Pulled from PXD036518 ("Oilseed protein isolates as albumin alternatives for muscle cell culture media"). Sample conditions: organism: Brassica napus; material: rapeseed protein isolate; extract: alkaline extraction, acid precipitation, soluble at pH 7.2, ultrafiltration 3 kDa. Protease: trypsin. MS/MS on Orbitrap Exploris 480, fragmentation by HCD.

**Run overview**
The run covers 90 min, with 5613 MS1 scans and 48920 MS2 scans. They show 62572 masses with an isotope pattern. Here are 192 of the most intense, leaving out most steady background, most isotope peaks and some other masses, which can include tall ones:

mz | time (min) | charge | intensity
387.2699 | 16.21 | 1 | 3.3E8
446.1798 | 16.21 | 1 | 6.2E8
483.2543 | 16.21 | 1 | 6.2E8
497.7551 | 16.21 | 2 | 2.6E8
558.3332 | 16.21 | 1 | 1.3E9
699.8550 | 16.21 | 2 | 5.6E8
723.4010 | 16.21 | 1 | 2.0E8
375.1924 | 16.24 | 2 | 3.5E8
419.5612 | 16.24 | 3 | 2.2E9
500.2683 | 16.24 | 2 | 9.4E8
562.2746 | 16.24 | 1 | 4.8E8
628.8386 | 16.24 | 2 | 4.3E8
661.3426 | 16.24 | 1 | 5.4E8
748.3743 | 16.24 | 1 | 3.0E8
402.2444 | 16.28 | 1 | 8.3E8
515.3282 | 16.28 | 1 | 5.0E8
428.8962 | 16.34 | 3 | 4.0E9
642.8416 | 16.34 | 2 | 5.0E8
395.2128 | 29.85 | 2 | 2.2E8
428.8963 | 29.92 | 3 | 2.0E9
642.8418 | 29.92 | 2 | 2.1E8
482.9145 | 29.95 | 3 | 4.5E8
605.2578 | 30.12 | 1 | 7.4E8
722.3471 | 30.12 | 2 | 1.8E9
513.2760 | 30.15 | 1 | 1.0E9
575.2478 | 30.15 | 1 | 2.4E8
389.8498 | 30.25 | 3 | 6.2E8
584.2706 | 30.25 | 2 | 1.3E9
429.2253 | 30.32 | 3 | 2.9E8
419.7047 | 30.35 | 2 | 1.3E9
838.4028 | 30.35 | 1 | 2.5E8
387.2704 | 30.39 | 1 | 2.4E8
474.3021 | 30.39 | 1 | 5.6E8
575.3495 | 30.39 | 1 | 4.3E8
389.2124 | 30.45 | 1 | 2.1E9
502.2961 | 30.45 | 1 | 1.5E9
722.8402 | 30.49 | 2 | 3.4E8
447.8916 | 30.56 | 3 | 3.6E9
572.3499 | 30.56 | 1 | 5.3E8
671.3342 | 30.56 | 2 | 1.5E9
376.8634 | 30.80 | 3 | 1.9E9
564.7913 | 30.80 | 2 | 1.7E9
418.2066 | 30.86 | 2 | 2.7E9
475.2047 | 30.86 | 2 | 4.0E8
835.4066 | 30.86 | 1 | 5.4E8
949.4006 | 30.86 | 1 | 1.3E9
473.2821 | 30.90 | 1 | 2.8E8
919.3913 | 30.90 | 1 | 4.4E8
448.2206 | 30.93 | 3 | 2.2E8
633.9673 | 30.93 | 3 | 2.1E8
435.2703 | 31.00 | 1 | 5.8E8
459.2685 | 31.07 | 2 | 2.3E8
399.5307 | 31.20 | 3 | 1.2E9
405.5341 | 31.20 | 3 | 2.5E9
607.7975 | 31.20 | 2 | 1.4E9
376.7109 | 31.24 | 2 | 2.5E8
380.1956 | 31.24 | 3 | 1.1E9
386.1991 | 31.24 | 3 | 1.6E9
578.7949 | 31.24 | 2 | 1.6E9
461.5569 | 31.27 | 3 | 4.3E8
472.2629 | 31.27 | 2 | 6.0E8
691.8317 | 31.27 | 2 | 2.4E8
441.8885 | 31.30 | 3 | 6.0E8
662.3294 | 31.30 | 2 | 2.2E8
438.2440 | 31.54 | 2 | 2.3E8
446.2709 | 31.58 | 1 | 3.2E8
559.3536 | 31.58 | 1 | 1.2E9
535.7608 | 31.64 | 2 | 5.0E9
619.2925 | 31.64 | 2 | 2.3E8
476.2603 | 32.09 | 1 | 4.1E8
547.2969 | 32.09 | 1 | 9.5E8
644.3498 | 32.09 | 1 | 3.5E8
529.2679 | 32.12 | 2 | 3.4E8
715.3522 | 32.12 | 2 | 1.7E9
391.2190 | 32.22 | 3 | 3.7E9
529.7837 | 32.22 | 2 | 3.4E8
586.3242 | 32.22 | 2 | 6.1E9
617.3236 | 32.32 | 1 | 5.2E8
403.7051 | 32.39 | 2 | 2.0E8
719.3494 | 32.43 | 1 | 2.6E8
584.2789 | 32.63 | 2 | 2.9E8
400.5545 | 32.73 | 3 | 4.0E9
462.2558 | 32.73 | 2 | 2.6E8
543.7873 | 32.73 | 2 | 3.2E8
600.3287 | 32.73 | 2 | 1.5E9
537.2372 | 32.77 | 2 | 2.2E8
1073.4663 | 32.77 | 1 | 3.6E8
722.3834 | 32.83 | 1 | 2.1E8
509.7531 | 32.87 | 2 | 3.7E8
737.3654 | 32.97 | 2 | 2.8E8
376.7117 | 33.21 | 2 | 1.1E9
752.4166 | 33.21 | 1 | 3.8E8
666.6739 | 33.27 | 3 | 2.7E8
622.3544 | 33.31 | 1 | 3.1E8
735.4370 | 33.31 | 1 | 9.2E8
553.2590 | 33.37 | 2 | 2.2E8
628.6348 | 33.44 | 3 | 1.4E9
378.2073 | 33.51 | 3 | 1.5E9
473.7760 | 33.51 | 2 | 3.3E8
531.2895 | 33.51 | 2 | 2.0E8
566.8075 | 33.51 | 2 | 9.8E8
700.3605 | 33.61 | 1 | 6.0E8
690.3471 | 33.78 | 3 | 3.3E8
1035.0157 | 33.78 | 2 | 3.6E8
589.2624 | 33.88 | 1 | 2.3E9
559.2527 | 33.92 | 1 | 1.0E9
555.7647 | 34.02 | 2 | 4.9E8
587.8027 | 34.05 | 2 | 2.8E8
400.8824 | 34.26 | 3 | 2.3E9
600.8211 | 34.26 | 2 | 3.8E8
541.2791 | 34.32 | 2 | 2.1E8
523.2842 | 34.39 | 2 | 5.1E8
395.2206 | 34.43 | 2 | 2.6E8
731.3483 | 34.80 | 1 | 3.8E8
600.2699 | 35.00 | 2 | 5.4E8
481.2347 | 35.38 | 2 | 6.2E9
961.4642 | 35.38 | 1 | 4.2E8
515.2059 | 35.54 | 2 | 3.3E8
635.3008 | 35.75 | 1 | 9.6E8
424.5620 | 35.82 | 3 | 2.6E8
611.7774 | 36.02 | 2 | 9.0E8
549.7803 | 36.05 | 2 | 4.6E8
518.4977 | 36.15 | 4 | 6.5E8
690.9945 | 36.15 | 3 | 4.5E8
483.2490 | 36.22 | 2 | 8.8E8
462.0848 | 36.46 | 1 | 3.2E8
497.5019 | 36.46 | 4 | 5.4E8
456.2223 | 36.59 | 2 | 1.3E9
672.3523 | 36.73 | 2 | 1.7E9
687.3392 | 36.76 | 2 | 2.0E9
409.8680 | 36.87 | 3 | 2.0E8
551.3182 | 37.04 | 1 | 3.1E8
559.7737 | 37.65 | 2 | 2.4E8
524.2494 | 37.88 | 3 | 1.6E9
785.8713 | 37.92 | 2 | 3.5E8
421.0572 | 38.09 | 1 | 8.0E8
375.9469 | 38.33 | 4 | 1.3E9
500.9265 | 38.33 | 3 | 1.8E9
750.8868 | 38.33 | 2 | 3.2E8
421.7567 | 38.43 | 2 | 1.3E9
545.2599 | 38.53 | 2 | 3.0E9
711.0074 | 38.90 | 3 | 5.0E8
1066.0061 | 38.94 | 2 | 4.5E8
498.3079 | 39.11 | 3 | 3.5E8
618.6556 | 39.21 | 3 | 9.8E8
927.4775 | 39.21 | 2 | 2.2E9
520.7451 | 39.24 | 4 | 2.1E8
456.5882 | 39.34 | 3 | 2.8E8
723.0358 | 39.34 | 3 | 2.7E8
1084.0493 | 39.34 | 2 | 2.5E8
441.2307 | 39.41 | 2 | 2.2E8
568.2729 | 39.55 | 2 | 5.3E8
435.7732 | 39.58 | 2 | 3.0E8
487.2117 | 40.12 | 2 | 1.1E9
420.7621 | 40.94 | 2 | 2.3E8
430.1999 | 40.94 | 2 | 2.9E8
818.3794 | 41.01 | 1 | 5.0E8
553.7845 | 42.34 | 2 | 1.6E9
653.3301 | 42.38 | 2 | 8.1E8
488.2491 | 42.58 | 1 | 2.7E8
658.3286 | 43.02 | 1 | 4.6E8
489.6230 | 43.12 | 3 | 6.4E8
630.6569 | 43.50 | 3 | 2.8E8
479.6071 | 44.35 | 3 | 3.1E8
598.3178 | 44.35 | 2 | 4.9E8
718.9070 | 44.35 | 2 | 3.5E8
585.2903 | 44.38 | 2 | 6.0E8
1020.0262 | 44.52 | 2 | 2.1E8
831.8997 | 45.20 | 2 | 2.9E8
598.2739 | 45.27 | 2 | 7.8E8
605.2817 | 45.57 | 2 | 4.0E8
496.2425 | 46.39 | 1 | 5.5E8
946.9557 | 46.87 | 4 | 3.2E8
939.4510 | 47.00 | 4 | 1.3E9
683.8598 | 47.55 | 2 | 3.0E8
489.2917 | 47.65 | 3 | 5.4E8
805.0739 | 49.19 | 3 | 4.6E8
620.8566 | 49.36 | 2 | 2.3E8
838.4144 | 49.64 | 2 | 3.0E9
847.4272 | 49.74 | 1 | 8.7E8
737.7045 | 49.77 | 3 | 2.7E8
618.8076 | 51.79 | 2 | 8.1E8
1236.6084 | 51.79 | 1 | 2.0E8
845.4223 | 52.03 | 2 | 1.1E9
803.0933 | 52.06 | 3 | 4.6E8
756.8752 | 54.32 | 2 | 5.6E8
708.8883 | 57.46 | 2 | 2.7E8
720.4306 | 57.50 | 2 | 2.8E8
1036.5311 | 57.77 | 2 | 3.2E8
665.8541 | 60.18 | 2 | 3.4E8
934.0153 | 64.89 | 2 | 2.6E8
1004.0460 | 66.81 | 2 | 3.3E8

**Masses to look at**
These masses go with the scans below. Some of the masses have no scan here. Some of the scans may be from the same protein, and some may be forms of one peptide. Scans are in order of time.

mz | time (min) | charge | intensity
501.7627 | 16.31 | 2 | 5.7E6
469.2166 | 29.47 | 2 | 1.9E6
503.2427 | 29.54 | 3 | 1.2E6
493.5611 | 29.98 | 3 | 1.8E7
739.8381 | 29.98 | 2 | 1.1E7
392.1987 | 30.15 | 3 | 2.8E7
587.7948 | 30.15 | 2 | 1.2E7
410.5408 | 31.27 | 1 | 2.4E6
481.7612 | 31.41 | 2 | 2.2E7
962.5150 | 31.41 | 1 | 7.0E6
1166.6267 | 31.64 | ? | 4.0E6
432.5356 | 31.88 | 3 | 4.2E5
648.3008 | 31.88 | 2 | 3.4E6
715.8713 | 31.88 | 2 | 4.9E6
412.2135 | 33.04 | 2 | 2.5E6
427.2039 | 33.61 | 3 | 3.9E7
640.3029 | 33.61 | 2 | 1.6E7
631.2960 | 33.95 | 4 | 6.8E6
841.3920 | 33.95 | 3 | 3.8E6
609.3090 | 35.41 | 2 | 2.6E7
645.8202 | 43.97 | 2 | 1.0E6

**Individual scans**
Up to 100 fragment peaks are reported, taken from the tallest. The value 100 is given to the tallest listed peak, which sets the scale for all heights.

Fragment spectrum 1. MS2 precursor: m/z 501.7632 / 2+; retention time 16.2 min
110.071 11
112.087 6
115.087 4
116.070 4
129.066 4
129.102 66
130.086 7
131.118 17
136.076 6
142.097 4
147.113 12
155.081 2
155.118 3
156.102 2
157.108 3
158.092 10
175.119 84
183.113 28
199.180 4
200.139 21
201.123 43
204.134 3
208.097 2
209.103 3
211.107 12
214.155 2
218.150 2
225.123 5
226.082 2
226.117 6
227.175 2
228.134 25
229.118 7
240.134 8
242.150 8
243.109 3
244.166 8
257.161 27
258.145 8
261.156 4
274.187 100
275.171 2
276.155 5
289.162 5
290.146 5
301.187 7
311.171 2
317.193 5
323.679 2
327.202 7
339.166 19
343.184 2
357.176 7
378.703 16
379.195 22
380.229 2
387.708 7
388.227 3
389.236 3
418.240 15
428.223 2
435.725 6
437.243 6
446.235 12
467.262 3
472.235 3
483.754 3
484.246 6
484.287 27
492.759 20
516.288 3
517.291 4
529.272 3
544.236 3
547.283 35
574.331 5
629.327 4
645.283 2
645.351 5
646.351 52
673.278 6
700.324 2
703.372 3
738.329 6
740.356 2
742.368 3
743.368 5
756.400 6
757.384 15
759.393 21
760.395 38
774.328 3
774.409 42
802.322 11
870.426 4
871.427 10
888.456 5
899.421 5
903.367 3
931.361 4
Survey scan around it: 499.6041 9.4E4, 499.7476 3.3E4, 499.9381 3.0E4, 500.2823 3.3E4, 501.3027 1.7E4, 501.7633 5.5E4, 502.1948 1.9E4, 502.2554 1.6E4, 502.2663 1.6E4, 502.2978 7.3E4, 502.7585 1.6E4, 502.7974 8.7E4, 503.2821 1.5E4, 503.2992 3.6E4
Fragment ions: 175.12 [y(1) +R] | 290.15 [y(2) +D] | 418.24 [y(3) +K] | 547.28 [y(4) +E] | 646.35 [y(5) +V] | 323.68 [y(5)^2] | 774.41 [y(6) +Q] | 387.71 [y(6)^2] | 437.24 [y(7)^2 +V] | 229.12 [b(2) +EV] | 357.18 [b(3) +Q] | 157.11 [y(1)-H2O] | 158.09 [y(1)-NH3] | 529.27 [y(4)-H2O] | 629.33 [y(5)-NH3] | 756.40 [y(6)-H2O] | 757.38 [y(6)-NH3] | 378.70 [y(6)-H2O^2] | 379.20 [y(6)-NH3^2] | 211.11 [b(2)-H2O] | 339.17 [b(3)-H2O] | 201.12 [a(2)] | 492.76 [precursor-H2O^2] | 327.20 [internal-VQV] | 112.09 [Imm-R-NH3]
First choice: EVQVEKDR
Probability correct: 99%
Could also be: none found
From: hypothetical protein (DARMORV10_C04P69790.1, A0A816K7S8)

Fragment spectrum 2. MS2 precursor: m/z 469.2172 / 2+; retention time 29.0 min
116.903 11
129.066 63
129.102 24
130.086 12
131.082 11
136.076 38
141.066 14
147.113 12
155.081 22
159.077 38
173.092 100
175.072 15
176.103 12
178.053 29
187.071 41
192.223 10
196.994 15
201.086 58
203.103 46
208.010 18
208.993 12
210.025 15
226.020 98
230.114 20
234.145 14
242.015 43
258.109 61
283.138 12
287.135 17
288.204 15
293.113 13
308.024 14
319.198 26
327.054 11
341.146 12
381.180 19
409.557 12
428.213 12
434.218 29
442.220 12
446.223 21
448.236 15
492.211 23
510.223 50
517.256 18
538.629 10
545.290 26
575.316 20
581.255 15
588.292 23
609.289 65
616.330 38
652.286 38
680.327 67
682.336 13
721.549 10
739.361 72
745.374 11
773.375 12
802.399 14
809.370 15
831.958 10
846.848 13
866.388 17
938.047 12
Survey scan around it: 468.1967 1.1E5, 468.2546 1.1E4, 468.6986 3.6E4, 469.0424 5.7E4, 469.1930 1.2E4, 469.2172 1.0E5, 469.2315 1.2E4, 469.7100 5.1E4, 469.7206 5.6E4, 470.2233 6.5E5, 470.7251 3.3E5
Fragment ions: 147.11 [y(1) +K] | 234.15 [y(2) +S] | 381.18 [y(3) +M[Oxidation]] | 510.22 [y(4) +E] | 609.29 [y(5) +V] | 680.33 [y(6) +A] | 809.37 [y(7) +E] | 866.39 [y(8) +G] | 129.07 [b(2) +AG] | 258.11 [b(3) +E] | 428.21 [b(5) +AV] | 129.10 [y(1)-H2O] | 130.09 [y(1)-NH3] | 446.22 [y(4)-CH4SO] | 492.21 [y(4)-H2O] | 545.29 [y(5)-CH4SO] | 616.33 [y(6)-CH4SO] | 745.37 [y(7)-CH4SO] | 230.11 [a(3)]
First choice: AGEAVEM[Oxidation]SK
Probability correct: 99%
Could also be: none found
From: hypothetical protein (DARMORV10_C04P69790.1, A0A816K7S8)

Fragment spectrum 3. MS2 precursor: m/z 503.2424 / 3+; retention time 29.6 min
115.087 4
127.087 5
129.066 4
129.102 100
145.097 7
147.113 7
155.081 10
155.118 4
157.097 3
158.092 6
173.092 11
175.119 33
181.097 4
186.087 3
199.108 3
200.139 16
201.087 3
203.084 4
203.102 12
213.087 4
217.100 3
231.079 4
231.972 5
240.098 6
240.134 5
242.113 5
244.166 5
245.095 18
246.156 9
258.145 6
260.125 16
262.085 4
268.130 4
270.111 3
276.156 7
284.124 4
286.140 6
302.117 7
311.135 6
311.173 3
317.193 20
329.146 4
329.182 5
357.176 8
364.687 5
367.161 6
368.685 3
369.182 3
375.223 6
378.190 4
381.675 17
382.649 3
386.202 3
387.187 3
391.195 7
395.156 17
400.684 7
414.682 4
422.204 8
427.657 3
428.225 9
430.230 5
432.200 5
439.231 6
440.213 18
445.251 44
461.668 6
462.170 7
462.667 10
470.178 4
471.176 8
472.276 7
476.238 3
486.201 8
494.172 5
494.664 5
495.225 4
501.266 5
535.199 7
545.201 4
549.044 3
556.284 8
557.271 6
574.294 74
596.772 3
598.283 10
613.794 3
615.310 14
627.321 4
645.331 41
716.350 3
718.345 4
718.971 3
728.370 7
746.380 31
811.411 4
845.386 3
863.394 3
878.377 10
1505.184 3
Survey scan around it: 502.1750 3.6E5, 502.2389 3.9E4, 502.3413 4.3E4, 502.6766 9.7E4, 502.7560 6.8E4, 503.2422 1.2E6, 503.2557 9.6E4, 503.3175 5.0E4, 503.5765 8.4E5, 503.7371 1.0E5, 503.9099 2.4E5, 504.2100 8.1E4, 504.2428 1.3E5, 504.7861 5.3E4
Fragment ions: 175.12 [y(1) +R] | 246.16 [y(2) +A] | 317.19 [y(3) +A] | 445.25 [y(4) +Q] | 574.29 [y(5) +E] | 645.33 [y(6) +A] | 746.38 [y(7) +T] | 200.14 [b(2) +AK] | 329.18 [b(3) +E] | 430.23 [b(4) +T] | 501.27 [b(5) +A] | 615.31 [b(6) +N] | 381.68 [b(7)^2 +M[Oxidation]] | 863.39 [b(8) +T] | 432.20 [b(8)^2] | 158.09 [y(1)-NH3] | 428.23 [y(4)-NH3] | 556.28 [y(5)-H2O] | 557.27 [y(5)-NH3] | 627.32 [y(6)-H2O] | 728.37 [y(7)-H2O] | 364.69 [y(7)-H2O^2] | 495.23 [y(9)-H2O^2] | 311.17 [b(3)-H2O] | 598.28 [b(6)-NH3] | 845.39 [b(8)-H2O] | 145.10 [internal-TA-CO] | 155.08 [internal-TA-H2O] | 173.09 [internal-TA] | 186.09 [internal-AN] | 201.09 [internal-AE] | 240.13 [internal-KE-H2O] | 258.15 [internal-KE] | 262.09 [internal-NM[Oxidation]] | 311.14 [internal-AEQ-H2O] | 329.15 [internal-AEQ]
First choice: AKETANM[Oxidation]TAEQAAR
Probability correct: 99%
Could also be: none found
From: hypothetical protein (DARMORV10_C04P69790.1, A0A816K7S8)
Apparently also in the isolation window: KC[Carbamidomethyl]MDPVEK (2+), giving 147.11 [y(1)] | 276.16 [y(2)] | 375.22 [y(3)] | 472.28 [y(4)] | 535.20 [b(4)] | 718.35 [y(6)] | 878.38 [y(7)]

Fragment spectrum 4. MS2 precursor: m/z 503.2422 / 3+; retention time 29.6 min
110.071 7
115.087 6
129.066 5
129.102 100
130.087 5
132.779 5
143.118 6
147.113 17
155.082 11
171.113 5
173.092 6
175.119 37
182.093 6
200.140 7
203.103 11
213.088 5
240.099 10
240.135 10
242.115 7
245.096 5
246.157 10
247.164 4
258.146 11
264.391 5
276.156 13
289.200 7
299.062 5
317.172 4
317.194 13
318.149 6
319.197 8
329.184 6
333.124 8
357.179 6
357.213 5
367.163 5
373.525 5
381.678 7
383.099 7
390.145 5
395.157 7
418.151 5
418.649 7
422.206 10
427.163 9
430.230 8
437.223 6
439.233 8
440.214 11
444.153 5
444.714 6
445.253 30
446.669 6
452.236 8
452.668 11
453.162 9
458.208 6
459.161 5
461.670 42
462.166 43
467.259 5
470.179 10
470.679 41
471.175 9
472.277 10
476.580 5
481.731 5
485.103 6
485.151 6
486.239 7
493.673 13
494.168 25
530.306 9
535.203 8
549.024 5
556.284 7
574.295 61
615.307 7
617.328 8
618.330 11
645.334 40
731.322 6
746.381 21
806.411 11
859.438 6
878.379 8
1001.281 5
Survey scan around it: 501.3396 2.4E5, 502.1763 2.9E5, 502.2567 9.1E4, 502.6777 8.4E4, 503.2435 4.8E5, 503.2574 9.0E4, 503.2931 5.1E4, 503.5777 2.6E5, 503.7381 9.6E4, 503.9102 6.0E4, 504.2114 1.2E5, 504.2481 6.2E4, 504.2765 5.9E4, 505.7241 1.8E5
The same precursor as scan 3 and at about the same time. Shared peaks include that scan's b(7)^2, y(1), y(2), y(3), y(4), y(5), y(6) and y(7).
Fragment ions: 175.12 [y(1) +R] | 246.16 [y(2) +A] | 317.19 [y(3) +A] | 445.25 [y(4) +Q] | 574.30 [y(5) +E] | 645.33 [y(6) +A] | 746.38 [y(7) +T] | 200.14 [b(2) +AK] | 329.18 [b(3) +E] | 430.23 [b(4) +T] | 615.31 [b(6) +AN] | 381.68 [b(7)^2 +M[Oxidation]] | 556.28 [y(5)-H2O] | 333.12 [internal-ANM[Oxidation]]
First choice: AKETANM[Oxidation]TAEQAAR
Probability correct: 99%
Could also be: none found
From: hypothetical protein (DARMORV10_C04P69790.1, A0A816K7S8)
Apparently also in the isolation window: KC[Carbamidomethyl]MDPVEK (2+), giving 147.11 [y(1)] | 276.16 [y(2)] | 472.28 [y(4)] | 535.20 [b(4)] | 731.32 [b(6)] | 878.38 [y(7)]

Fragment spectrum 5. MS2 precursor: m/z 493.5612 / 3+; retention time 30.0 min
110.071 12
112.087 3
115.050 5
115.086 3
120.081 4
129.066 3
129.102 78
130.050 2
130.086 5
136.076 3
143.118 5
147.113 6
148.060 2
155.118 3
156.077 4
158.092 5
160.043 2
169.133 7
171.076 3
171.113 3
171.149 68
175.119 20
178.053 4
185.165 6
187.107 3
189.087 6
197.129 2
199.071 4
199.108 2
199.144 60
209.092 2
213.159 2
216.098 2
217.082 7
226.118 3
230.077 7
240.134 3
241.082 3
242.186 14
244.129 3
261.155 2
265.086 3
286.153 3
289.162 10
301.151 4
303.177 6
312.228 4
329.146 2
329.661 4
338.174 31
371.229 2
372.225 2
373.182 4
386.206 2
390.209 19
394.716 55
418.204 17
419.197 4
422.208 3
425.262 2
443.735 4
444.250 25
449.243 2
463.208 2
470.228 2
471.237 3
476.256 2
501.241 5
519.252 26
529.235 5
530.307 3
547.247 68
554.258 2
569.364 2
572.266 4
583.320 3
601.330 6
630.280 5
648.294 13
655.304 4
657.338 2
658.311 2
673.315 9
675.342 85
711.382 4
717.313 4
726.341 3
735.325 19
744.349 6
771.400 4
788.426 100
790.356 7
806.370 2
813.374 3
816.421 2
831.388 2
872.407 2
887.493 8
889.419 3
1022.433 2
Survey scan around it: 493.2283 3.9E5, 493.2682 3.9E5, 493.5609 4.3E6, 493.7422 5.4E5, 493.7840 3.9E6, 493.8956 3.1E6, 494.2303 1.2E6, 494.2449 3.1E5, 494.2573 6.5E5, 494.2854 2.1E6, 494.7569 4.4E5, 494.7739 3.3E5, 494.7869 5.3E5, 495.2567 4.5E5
Fragment ions: 175.12 [y(1) +R] | 303.18 [y(2) +Q] | 390.21 [y(3) +S] | 519.25 [y(4) +E] | 648.29 [y(5) +E] | 735.33 [y(6) +S] | 806.37 [y(7) +A] | 1022.43 [y(9) +DT] | 115.05 [b(2) +GG] | 230.08 [b(3) +D] | 329.15 [b(4) +V] | 572.27 [b(6) +KD] | 673.32 [b(7) +T] | 744.35 [b(8) +A] | 831.39 [b(9) +S] | 158.09 [y(1)-NH3] | 286.15 [y(2)-NH3] | 373.18 [y(3)-NH3] | 501.24 [y(4)-H2O] | 630.28 [y(5)-H2O] | 717.31 [y(6)-H2O] | 554.26 [b(6)-H2O] | 655.30 [b(7)-H2O] | 726.34 [b(8)-H2O] | 813.37 [b(9)-H2O] | 301.15 [a(4)] | 112.09 [Imm-R-NH3]
First choice: GGDVKDTASEESQR
Probability correct: 99%
Could also be: none found
From: hypothetical protein (DARMORV10_C04P69790.1, A0A816K7S8)

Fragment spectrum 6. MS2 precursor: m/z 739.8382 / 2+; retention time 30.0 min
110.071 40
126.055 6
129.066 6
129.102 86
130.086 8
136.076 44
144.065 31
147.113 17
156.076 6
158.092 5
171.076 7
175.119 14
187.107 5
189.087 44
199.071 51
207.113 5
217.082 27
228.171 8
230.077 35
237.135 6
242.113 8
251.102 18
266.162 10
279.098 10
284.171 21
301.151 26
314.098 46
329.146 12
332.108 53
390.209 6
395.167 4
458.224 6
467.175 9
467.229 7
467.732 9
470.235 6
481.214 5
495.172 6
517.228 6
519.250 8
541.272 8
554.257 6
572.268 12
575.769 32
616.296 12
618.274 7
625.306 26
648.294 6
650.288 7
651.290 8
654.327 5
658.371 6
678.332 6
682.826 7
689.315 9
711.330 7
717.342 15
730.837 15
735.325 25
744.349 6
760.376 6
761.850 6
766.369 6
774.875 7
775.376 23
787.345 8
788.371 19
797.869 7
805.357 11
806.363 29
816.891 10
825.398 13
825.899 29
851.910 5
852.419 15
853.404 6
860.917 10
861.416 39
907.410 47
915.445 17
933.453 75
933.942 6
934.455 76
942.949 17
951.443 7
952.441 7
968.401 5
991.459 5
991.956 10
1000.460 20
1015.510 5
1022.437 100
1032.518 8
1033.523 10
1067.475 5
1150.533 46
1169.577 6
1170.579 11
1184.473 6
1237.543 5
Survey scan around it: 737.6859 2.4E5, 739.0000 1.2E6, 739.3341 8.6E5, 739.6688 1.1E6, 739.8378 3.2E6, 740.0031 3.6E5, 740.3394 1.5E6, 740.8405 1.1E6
The same neutral mass as scan 5, in a different charge state and at about the same time. Recurring here: scan 5's b(8), y(1), y(3), y(4), y(5), y(6), y(7) and y(9).
Fragment ions: 175.12 [y(1) +R] | 390.21 [y(3) +SQ] | 519.25 [y(4) +E] | 648.29 [y(5) +E] | 735.33 [y(6) +S] | 806.36 [y(7) +A] | 907.41 [y(8) +T] | 1022.44 [y(9) +D] | 1150.53 [y(10) +K] | 575.77 [y(10)^2] | 625.31 [y(11)^2 +V] | 711.33 [y(13)^2 +GD] | 230.08 [b(3) +GGD] | 329.15 [b(4) +V] | 572.27 [b(6) +KD] | 744.35 [b(8) +TA] | 158.09 [y(1)-NH3] | 395.17 [y(7)-NH3^2] | 616.30 [y(11)-H2O^2] | 554.26 [b(6)-H2O] | 301.15 [a(4)] | 730.84 [precursor-H2O^2] | 458.22 [internal-DVKD]
First choice: GGDVKDTASEESQR
Probability correct: 99%
Could also be: none found
From: hypothetical protein (DARMORV10_C04P69790.1, A0A816K7S8)

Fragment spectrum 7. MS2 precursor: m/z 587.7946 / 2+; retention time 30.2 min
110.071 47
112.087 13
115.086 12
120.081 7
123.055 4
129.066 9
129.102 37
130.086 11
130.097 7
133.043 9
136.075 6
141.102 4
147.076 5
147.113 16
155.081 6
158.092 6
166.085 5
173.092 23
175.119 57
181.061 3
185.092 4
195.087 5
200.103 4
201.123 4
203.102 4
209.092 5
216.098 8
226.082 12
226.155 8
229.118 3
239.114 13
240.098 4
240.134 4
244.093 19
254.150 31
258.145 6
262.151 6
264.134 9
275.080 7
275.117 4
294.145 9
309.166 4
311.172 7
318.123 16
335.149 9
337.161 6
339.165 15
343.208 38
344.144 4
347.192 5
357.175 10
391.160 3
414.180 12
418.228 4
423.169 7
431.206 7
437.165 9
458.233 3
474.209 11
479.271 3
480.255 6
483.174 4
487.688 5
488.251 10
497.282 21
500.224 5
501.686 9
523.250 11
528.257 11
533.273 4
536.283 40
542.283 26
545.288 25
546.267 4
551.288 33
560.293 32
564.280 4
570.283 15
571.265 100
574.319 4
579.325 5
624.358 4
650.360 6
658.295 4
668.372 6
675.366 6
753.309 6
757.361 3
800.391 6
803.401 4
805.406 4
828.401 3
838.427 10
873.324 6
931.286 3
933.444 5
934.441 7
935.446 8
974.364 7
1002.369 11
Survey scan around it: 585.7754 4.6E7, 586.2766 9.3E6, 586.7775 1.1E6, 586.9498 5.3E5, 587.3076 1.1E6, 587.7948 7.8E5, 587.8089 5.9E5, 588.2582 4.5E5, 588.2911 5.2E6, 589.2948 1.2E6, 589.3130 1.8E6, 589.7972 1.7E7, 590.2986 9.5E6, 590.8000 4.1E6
Fragment ions: 147.11 [y(1) +K] | 347.19 [y(3) +AE] | 418.23 [y(4) +A] | 574.32 [y(6) +GV] | 675.37 [y(7) +T] | 838.43 [y(8) +Y] | 488.25 [y(9)^2 +H] | 129.07 [b(2) +GA] | 200.10 [b(3) +A] | 337.16 [b(4) +H] | 500.22 [b(5) +Y] | 658.30 [b(7) +TG] | 757.36 [b(8) +V] | 828.40 [b(9) +A] | 129.10 [y(1)-H2O] | 130.09 [y(1)-NH3] | 258.15 [y(2)-H2O] | 309.17 [a(4)] | 110.07 [Imm-H] | 136.08 [Imm-Y]
First choice: GAAHYTGVAAEK
Probability correct: 90%
Could also be: none found
From: hypothetical protein (DARMORV10_C04P69790.1, A0A816K7S8)

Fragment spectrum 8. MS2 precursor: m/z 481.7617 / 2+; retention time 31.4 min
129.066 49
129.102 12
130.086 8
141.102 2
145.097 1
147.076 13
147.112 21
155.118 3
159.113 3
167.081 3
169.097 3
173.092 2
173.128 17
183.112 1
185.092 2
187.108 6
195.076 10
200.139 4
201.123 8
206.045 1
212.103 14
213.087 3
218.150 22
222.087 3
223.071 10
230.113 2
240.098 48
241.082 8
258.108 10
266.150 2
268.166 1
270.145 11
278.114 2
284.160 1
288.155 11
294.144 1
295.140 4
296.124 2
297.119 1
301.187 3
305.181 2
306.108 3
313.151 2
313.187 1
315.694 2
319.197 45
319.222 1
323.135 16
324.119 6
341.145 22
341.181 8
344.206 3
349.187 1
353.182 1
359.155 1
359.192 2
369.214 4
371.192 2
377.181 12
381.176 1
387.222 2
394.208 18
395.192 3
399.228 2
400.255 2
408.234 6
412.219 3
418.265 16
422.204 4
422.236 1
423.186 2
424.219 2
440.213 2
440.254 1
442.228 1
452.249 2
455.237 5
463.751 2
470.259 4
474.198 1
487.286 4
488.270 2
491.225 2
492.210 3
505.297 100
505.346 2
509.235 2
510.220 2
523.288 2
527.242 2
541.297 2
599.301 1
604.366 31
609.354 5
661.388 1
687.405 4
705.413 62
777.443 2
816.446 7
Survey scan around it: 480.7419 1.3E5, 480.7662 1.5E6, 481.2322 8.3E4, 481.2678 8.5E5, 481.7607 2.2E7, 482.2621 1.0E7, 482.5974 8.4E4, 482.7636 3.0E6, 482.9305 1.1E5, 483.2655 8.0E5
Fragment ions: 147.11 [y(1) +K] | 218.15 [y(2) +A] | 319.20 [y(3) +T] | 418.27 [y(4) +V] | 505.30 [y(5) +S] | 604.37 [y(6) +V] | 705.41 [y(7) +T] | 258.11 [b(2) +EQ] | 359.16 [b(3) +T] | 129.10 [y(1)-H2O] | 130.09 [y(1)-NH3] | 200.14 [y(2)-H2O] | 201.12 [y(2)-NH3] | 301.19 [y(3)-H2O] | 400.26 [y(4)-H2O] | 487.29 [y(5)-H2O] | 488.27 [y(5)-NH3] | 687.41 [y(7)-H2O] | 344.21 [y(7)-H2O^2] | 816.45 [y(8)-NH3] | 408.23 [y(8)-H2O^2] | 240.10 [b(2)-H2O] | 241.08 [b(2)-NH3] | 341.15 [b(3)-H2O] | 440.21 [b(4)-H2O] | 527.24 [b(5)-H2O] | 230.11 [a(2)] | 145.10 [internal-TA-CO] | 159.11 [internal-VS-CO] | 169.10 [internal-VS-H2O] | 173.09 [internal-TA] | 187.11 [internal-VS] | 270.15 [internal-TVS-H2O] | 288.16 [internal-TVS] | 359.19 [internal-SVTA] | 387.22 [internal-TVSV]
First choice: EQTVSVTAK
Probability correct: 99%
Could also be: none found
From: hypothetical protein (DARMORV10_C04P69790.1, A0A816K7S8)

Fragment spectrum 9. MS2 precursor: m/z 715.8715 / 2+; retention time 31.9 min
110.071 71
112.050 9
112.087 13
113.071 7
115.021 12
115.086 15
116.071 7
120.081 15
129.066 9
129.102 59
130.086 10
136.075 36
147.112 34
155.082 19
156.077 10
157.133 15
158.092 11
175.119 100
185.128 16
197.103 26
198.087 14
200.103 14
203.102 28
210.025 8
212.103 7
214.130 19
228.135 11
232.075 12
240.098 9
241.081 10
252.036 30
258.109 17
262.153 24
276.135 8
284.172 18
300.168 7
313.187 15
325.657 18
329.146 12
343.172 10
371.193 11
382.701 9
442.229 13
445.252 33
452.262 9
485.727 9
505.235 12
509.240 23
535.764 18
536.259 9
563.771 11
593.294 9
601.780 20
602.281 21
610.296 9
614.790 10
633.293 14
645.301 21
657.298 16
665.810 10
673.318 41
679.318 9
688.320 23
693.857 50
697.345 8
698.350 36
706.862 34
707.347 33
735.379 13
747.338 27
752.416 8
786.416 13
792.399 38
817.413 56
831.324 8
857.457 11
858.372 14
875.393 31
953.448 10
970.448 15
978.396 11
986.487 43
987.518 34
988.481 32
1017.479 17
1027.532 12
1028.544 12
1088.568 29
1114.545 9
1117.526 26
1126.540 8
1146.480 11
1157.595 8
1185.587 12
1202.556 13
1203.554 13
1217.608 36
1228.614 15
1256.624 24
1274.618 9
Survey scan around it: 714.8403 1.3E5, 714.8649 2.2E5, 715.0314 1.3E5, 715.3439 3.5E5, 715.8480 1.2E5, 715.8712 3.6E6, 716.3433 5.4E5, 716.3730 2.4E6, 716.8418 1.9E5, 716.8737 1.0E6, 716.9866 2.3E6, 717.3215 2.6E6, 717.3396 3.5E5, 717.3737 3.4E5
Fragment ions: 175.12 [y(1) +R] | 445.25 [y(4) +QAA] | 817.41 [y(8)] | 987.52 [y(10) +GI] | 1088.57 [y(11) +T] | 1217.61 [y(12) +E] | 214.13 [b(2) +GR] | 343.17 [b(3) +E] | 786.42 [b(8)] | 857.46 [b(9) +A] | 986.49 [b(10) +E] | 1114.55 [b(11) +Q] | 1185.59 [b(12) +A] | 593.29 [b(12)^2] | 1256.62 [b(13) +A] | 158.09 [y(1)-NH3] | 300.17 [y(3)-NH3] | 197.10 [b(2)-NH3] | 698.35 [b(7)-NH3] | 1157.60 [a(12)] | 706.86 [precursor-H2O^2] | 707.35 [precursor-NH3^2] | 329.15 [internal-AEQ] | 112.09 [Imm-R-NH3]
First choice: GRETGITAAEQAAR
Probability correct: 99%
Could also be: none found
From: hypothetical protein (DARMORV10_C04P69790.1, A0A816K7S8)
Apparently also in the isolation window: LAQELQNQQDSR (2+), giving 185.13 [b(2)] | 262.15 [y(2)] | 313.19 [b(3)] | 442.23 [b(4)] | 505.24 [y(4)] | 633.29 [y(5)] | 747.34 [y(6)] | 875.39 [y(7)] | 988.48 [y(8)] | 1117.53 [y(9)]

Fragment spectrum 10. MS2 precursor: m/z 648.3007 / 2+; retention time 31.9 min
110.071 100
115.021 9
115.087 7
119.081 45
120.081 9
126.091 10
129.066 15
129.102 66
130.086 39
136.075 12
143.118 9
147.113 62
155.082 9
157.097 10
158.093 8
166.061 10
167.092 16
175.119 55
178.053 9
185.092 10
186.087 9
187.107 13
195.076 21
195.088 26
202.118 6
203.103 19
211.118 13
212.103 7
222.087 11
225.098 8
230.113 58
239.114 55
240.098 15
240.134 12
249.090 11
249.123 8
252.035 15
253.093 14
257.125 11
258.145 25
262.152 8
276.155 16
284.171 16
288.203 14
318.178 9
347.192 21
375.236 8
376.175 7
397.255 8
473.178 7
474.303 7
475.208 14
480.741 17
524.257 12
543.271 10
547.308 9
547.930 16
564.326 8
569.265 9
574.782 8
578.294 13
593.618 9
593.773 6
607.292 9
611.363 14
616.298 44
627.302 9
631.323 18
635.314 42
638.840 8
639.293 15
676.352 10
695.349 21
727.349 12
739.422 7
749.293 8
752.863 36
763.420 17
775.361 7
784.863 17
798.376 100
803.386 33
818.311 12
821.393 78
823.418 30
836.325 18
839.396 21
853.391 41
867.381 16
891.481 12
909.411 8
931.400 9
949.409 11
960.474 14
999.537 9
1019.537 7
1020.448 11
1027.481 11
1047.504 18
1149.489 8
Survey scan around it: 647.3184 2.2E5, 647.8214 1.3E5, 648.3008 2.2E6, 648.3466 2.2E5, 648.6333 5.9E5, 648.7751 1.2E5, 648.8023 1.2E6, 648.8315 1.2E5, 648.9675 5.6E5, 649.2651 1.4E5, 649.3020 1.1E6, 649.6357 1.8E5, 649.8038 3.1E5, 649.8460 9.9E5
Fragment ions: 147.11 [y(1) +K] | 276.16 [y(2) +E] | 347.19 [y(3) +A] | 547.31 [y(5) +SI] | 676.35 [y(6) +E] | 823.42 [y(7) +F] | 960.47 [y(8) +H] | 480.74 [y(8)^2] | 1047.50 [y(9) +S] | 524.26 [y(9)^2] | 574.78 [y(10)^2 +T] | 249.09 [b(2) +M[Oxidation]T] | 473.18 [b(4) +SH] | 749.29 [b(6) +FE] | 836.33 [b(7) +S] | 949.41 [b(8) +I] | 475.21 [b(8)^2] | 1020.45 [b(9) +A] | 1149.49 [b(10) +E] | 129.10 [y(1)-H2O] | 130.09 [y(1)-NH3] | 258.15 [y(2)-H2O] | 185.09 [b(2)-CH4SO] | 818.31 [b(7)-H2O] | 931.40 [b(8)-H2O] | 616.30 [precursor-CH4SO^2] | 639.29 [precursor-H2O^2] | 110.07 [Imm-H] | 120.08 [Imm-F]
First choice: M[Oxidation]TSHFESIAEK
Probability correct: 99%
Could also be: none found
From: hypothetical protein (DARMORV10_C04P69790.1, A0A816K7S8)

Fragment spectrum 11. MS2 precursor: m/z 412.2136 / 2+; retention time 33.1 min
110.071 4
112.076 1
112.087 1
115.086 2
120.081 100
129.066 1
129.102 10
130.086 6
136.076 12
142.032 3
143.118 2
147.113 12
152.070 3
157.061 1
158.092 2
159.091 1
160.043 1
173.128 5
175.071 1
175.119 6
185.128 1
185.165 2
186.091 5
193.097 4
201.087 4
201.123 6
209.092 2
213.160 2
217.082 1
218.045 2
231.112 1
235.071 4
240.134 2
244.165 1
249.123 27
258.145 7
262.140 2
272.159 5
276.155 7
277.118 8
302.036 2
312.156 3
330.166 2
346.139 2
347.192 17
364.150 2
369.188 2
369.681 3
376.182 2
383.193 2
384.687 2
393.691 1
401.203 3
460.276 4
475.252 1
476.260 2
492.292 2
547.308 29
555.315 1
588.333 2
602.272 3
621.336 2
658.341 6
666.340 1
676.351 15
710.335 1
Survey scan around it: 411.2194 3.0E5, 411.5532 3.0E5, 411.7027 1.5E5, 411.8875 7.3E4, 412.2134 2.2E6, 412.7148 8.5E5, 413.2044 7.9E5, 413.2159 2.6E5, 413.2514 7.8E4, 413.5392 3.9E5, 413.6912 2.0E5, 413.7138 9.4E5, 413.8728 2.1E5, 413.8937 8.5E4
Against scan 10, this peptide measures about 472.17 Da lighter. Recurring here: that scan's y(1), y(2), y(3), y(5) and y(6). Shifted by that mass: that scan's b(6) to 277.12 (b(2) here), b(7) to 364.15 (b(3) here).
Fragment ions: 147.11 [y(1) +K] | 276.16 [y(2) +E] | 347.19 [y(3) +A] | 460.28 [y(4) +I] | 547.31 [y(5) +S] | 676.35 [y(6) +E] | 277.12 [b(2) +FE] | 364.15 [b(3) +S] | 129.10 [y(1)-H2O] | 130.09 [y(1)-NH3] | 258.15 [y(2)-H2O] | 330.17 [y(3)-NH3] | 658.34 [y(6)-H2O] | 346.14 [b(3)-H2O] | 249.12 [a(2)] | 173.13 [internal-SI-CO] | 185.13 [internal-IA] | 201.09 [internal-AE] | 201.12 [internal-SI] | 217.08 [internal-ES] | 272.16 [internal-SIA] | 401.20 [internal-ESIA] | 120.08 [Imm-F]
First choice: FESIAEK
Probability correct: 99%
Could also be: none found
From: hypothetical protein (DARMORV10_C04P69790.1, A0A816K7S8)

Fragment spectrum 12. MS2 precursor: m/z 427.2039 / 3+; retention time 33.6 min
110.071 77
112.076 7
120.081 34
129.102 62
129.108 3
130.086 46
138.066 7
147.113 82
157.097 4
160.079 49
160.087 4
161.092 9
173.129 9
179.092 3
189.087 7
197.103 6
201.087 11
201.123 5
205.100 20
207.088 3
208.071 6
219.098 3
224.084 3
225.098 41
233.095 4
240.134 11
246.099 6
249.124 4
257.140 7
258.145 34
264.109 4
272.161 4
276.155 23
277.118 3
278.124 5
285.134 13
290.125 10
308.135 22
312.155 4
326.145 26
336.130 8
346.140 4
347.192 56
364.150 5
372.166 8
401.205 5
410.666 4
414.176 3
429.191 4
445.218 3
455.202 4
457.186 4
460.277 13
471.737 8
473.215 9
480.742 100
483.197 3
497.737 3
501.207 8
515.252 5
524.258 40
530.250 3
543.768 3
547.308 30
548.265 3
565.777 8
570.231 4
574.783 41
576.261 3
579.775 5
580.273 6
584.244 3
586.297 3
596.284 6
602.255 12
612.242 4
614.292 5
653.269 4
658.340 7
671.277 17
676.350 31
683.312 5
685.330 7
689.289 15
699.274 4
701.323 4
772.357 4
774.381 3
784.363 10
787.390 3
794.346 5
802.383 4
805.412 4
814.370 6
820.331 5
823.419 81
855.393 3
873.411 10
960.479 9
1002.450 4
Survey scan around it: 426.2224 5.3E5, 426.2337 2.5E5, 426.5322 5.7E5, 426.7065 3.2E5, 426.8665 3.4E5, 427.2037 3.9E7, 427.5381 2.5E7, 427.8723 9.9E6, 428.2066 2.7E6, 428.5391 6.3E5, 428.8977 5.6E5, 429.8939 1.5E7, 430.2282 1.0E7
Relative to scan 10, this peptide measures about 16.00 Da lighter. Shared peaks include scan 10's y(3), y(5), y(6), y(7), y(8), y(8)^2, y(9)^2 and y(10)^2. Shifted by that mass: that scan's b(2) to 233.10, b(4) to 457.19, b(7) to 820.33.
Fragment ions: 147.11 [y(1) +K] | 276.16 [y(2) +E] | 347.19 [y(3) +A] | 460.28 [y(4) +I] | 547.31 [y(5) +S] | 676.35 [y(6) +E] | 823.42 [y(7) +F] | 960.48 [y(8) +H] | 480.74 [y(8)^2] | 524.26 [y(9)^2 +S] | 574.78 [y(10)^2 +T] | 233.10 [b(2) +MT] | 457.19 [b(4) +SH] | 820.33 [b(7) +FES] | 410.67 [b(7)^2] | 129.10 [y(1)-H2O] | 130.09 [y(1)-NH3] | 258.15 [y(2)-H2O] | 658.34 [y(6)-H2O] | 805.41 [y(7)-H2O] | 471.74 [y(8)-H2O^2] | 515.25 [y(9)-H2O^2] | 565.78 [y(10)-H2O^2] | 205.10 [a(2)] | 429.19 [a(4)] | 161.09 [internal-TS-CO] | 173.13 [internal-SI-CO] | 189.09 [internal-TS] | 197.10 [internal-SH-CO] | 201.09 [internal-AE] | 201.12 [internal-SI] | 207.09 [internal-SH-H2O] | 225.10 [internal-SH] | 249.12 [internal-FE-CO] | 257.14 [internal-HF-CO] | 272.16 [internal-SIA] | 277.12 [internal-FE] | 285.13 [internal-HF] | 308.14 [internal-TSH-H2O] | 326.15 [internal-TSH] | 346.14 [internal-FES-H2O] | 364.15 [internal-FES] | 372.17 [internal-SHF] | 401.21 [internal-ESIA] | 414.18 [internal-HFE] | 473.22 [internal-TSHF] | 501.21 [internal-SHFE] | 110.07 [Imm-H] | 120.08 [Imm-F]
First choice: MTSHFESIAEK
Probability correct: 99%
Could also be: none found
From: hypothetical protein (DARMORV10_C04P69790.1, A0A816K7S8)

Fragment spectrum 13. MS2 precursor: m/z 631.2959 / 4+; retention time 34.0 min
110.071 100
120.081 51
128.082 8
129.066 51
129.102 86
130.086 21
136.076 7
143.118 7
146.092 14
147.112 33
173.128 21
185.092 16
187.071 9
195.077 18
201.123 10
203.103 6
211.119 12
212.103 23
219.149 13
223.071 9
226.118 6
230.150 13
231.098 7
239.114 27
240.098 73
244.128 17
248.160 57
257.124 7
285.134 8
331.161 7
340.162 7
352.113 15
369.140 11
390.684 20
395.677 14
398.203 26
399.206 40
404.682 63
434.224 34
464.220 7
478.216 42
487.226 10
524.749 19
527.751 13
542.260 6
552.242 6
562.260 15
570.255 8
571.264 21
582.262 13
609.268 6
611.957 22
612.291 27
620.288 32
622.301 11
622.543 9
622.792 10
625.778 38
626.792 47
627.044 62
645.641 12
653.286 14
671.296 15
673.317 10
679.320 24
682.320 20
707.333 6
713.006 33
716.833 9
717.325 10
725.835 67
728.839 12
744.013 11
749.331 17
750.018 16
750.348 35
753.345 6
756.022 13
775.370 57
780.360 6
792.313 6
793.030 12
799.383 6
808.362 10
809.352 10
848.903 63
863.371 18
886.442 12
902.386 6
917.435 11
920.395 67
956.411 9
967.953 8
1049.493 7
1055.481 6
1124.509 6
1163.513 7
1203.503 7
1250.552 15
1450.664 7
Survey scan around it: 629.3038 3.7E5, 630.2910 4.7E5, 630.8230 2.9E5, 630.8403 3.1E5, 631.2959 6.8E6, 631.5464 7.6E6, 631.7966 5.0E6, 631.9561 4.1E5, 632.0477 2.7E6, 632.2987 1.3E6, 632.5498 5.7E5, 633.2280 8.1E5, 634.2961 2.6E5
Fragment ions: 147.11 [y(1) +K] | 248.16 [y(2) +T] | 434.22 [y(4) +GE] | 620.29 [y(6) +GE] | 749.33 [y(7) +E] | 863.37 [y(8) +N] | 920.40 [y(9) +G] | 524.75 [y(10)^2 +K] | 1163.51 [y(11) +D] | 582.26 [y(11)^2] | 1250.55 [y(12) +S] | 625.78 [y(12)^2] | 682.32 [y(13)^2 +L] | 1450.66 [y(14) +S] | 725.84 [y(14)^2] | 775.37 [y(15)^2 +V] | 848.90 [y(16)^2 +F] | 917.44 [y(17)^2 +H] | 611.96 [y(17)^3] | 967.95 [y(18)^2 +T] | 645.64 [y(18)^3] | 679.32 [y(19)^3 +T] | 713.01 [y(20)^3 +T] | 756.02 [y(21)^3 +E] | 257.12 [b(2) +QQ] | 487.23 [b(8)^2] | 129.10 [y(1)-H2O] | 130.09 [y(1)-NH3] | 230.15 [y(2)-H2O] | 902.39 [y(9)-H2O] | 673.32 [y(13)-H2O^2] | 716.83 [y(14)-H2O^2] | 717.33 [y(14)-NH3^2] | 239.11 [b(2)-H2O] | 240.10 [b(2)-NH3] | 369.14 [b(3)-NH3] | 570.26 [b(5)-H2O] | 671.30 [b(6)-H2O] | 808.36 [b(7)-H2O] | 404.68 [b(7)-H2O^2] | 956.41 [b(8)-NH3] | 478.22 [b(8)-H2O^2] | 1055.48 [b(9)-NH3] | 527.75 [b(9)-H2O^2] | 571.26 [b(10)-H2O^2] | 728.84 [b(13)-H2O^2] | 626.79 [precursor-H2O^4] | 627.04 [precursor-NH3^4] | 173.13 [internal-SL-CO] | 185.09 [internal-TT-H2O] | 187.07 [internal-EG] | 201.12 [internal-SL] | 203.10 [internal-TT] | 231.10 [internal-ET] | 244.13 [internal-DK] | 285.13 [internal-HF] | 331.16 [internal-SDK] | 340.16 [internal-TTH] | 110.07 [Imm-H] | 120.08 [Imm-F] | 612.29 [y(17)^3 iso1]
First choice: QQETTTHFVSLSDKGNEGEGETK
Probability correct: 99%
Could also be: none found
From: hypothetical protein (DARMORV10_C04P69790.1, A0A816K7S8)

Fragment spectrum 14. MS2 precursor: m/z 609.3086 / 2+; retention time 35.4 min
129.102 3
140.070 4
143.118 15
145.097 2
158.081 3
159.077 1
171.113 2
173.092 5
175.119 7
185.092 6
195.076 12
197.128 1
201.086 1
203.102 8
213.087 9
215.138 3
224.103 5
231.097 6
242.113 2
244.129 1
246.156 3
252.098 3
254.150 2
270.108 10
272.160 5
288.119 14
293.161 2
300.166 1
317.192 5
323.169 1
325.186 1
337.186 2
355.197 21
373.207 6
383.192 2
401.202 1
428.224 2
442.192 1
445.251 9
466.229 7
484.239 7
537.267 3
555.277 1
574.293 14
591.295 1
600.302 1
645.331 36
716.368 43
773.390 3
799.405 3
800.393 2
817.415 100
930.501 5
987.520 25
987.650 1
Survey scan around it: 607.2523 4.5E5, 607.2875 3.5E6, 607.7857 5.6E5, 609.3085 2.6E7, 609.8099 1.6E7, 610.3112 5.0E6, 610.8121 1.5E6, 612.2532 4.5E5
Compared with scan 9, the neutral mass is about 213.13 Da lighter. Shared peaks include scan 9's y(1), y(4), y(8) and y(10).
Fragment ions: 175.12 [y(1) +R] | 246.16 [y(2) +A] | 317.19 [y(3) +A] | 445.25 [y(4) +Q] | 574.29 [y(5) +E] | 645.33 [y(6) +A] | 323.17 [y(6)^2] | 716.37 [y(7) +A] | 817.42 [y(8) +T] | 930.50 [y(9) +I] | 987.52 [y(10) +G] | 231.10 [b(2) +ET] | 288.12 [b(3) +G] | 401.20 [b(4) +I] | 300.17 [y(3)-NH3] | 428.22 [y(4)-NH3] | 799.41 [y(8)-H2O] | 800.39 [y(8)-NH3] | 213.09 [b(2)-H2O] | 270.11 [b(3)-H2O] | 383.19 [b(4)-H2O] | 484.24 [b(5)-H2O] | 555.28 [b(6)-H2O] | 203.10 [a(2)] | 373.21 [a(4)] | 600.30 [precursor-H2O^2] | 143.12 [internal-GI-CO] | 145.10 [internal-TA-CO] | 159.08 [internal-TG] | 171.11 [internal-GI] | 173.09 [internal-TA] | 197.13 [internal-IT-H2O] | 201.09 [internal-AE] | 215.14 [internal-IT] | 244.13 [internal-TAA] | 254.15 [internal-TGI-H2O] | 272.16 [internal-TGI]
First choice: ETGITAAEQAAR
Probability correct: 99%
Could also be: none found
From: hypothetical protein (DARMORV10_C04P69790.1, A0A816K7S8)

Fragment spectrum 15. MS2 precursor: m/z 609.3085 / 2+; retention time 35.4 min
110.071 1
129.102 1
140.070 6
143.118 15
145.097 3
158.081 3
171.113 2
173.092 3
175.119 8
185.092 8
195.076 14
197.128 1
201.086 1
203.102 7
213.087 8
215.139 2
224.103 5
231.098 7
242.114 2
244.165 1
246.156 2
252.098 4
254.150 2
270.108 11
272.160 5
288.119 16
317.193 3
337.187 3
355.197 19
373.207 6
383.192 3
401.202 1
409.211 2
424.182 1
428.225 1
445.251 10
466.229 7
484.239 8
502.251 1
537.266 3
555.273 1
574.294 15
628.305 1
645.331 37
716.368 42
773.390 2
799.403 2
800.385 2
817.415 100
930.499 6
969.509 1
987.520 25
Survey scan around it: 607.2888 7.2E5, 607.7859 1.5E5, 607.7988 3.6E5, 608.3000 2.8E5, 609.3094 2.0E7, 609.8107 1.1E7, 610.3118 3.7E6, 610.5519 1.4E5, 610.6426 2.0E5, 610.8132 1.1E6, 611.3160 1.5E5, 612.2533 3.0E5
The same precursor as scan 14 and at about the same time. Shared peaks include scan 14's y(3), y(4), y(5), y(6), y(7), y(8), y(9) and y(10).
Fragment ions: 175.12 [y(1) +R] | 246.16 [y(2) +A] | 317.19 [y(3) +A] | 445.25 [y(4) +Q] | 574.29 [y(5) +E] | 645.33 [y(6) +A] | 716.37 [y(7) +A] | 817.42 [y(8) +T] | 409.21 [y(8)^2] | 930.50 [y(9) +I] | 987.52 [y(10) +G] | 231.10 [b(2) +ET] | 288.12 [b(3) +G] | 401.20 [b(4) +I] | 502.25 [b(5) +T] | 428.23 [y(4)-NH3] | 628.31 [y(6)-NH3] | 799.40 [y(8)-H2O] | 800.39 [y(8)-NH3] | 969.51 [y(10)-H2O] | 213.09 [b(2)-H2O] | 270.11 [b(3)-H2O] | 383.19 [b(4)-H2O] | 484.24 [b(5)-H2O] | 555.27 [b(6)-H2O] | 203.10 [a(2)] | 373.21 [a(4)] | 143.12 [internal-GI-CO] | 145.10 [internal-TA-CO] | 171.11 [internal-GI] | 173.09 [internal-TA] | 197.13 [internal-IT-H2O] | 201.09 [internal-AE] | 215.14 [internal-IT] | 254.15 [internal-TGI-H2O] | 272.16 [internal-TGI]
First choice: ETGITAAEQAAR
Probability correct: 99%
Could also be: none found
From: hypothetical protein (DARMORV10_C04P69790.1, A0A816K7S8)

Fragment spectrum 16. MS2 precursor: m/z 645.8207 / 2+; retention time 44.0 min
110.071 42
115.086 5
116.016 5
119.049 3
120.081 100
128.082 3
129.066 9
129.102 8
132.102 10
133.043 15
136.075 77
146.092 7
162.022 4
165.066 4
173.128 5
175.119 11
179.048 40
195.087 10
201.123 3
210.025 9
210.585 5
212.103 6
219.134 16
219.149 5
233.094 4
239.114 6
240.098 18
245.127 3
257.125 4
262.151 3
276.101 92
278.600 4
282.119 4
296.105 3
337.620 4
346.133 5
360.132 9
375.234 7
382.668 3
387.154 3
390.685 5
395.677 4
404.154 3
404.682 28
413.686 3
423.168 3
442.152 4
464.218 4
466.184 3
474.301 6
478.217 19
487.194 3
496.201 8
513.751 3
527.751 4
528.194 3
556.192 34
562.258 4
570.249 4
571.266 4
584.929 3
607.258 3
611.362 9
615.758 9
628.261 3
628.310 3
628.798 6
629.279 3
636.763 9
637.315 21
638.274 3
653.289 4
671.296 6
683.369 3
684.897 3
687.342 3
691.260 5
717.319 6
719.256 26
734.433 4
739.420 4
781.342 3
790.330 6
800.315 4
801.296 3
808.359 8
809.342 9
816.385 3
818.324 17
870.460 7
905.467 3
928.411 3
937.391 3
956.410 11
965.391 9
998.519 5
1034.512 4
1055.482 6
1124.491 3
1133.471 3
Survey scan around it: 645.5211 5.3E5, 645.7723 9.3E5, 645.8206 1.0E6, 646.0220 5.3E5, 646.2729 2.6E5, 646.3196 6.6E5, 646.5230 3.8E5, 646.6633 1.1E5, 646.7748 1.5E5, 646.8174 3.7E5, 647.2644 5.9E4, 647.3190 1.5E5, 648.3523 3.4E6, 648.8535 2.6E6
Fragment ions: 132.10 [y(1) +L] | 219.13 [y(2) +S] | 905.47 [y(8)] | 1034.51 [y(9) +E] | 257.13 [b(2) +QQ] | 413.69 [b(7)^2] | 201.12 [y(2)-H2O] | 239.11 [b(2)-H2O] | 240.10 [b(2)-NH3] | 570.25 [b(5)-H2O] | 671.30 [b(6)-H2O] | 808.36 [b(7)-H2O] | 809.34 [b(7)-NH3] | 404.68 [b(7)-H2O^2] | 956.41 [b(8)-NH3] | 478.22 [b(8)-H2O^2] | 1055.48 [b(9)-NH3] | 527.75 [b(9)-H2O^2] | 571.27 [b(10)-H2O^2] | 110.07 [Imm-H] | 120.08 [Imm-F]
First choice: QQETTTHFVSL
Probability correct: 99%
Could also be: none found
From: hypothetical protein (DARMORV10_C04P69790.1, A0A816K7S8)

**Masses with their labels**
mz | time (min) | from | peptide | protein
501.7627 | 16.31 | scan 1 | EVQVEKDR | hypothetical protein (A0A816K7S8)
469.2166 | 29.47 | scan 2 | AGEAVEM[Oxidation]SK | hypothetical protein (A0A816K7S8)
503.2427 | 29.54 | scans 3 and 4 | AKETANM[Oxidation]TAEQAAR | hypothetical protein (A0A816K7S8)
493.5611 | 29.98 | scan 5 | GGDVKDTASEESQR | hypothetical protein (A0A816K7S8)
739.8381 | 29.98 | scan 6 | GGDVKDTASEESQR | hypothetical protein (A0A816K7S8)
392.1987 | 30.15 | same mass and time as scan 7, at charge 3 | GAAHYTGVAAEK | hypothetical protein (A0A816K7S8)
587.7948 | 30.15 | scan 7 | GAAHYTGVAAEK | hypothetical protein (A0A816K7S8)
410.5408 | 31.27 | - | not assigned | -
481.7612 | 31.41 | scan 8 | EQTVSVTAK | hypothetical protein (A0A816K7S8)
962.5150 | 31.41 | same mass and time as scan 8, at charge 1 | EQTVSVTAK | hypothetical protein (A0A816K7S8)
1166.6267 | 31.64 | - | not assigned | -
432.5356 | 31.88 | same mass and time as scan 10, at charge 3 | M[Oxidation]TSHFESIAEK | hypothetical protein (A0A816K7S8)
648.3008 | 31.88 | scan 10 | M[Oxidation]TSHFESIAEK | hypothetical protein (A0A816K7S8)
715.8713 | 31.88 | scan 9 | GRETGITAAEQAAR | hypothetical protein (A0A816K7S8)
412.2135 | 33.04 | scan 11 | FESIAEK | hypothetical protein (A0A816K7S8)
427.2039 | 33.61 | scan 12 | MTSHFESIAEK | hypothetical protein (A0A816K7S8)
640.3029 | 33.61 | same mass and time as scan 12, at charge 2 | MTSHFESIAEK | hypothetical protein (A0A816K7S8)
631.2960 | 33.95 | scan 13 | QQETTTHFVSLSDKGNEGEGETK | hypothetical protein (A0A816K7S8)
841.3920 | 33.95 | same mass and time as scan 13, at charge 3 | QQETTTHFVSLSDKGNEGEGETK | hypothetical protein (A0A816K7S8)
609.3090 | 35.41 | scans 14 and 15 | ETGITAAEQAAR | hypothetical protein (A0A816K7S8)
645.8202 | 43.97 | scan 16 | QQETTTHFVSL | hypothetical protein (A0A816K7S8)

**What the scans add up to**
- Scans 1, 2, 3, 4, 5, 6, 7, 8, 9, 10, 11, 12, 13, 14, 15 and 16: 12 peptides of hypothetical protein (DARMORV10_C04P69790.1, A0A816K7S8). These scans cover residues 16-23, 27-37, 46-68, 262-275, 335-348, 375-388, 457-465, 474-482 and 498-509 of its 735 residues.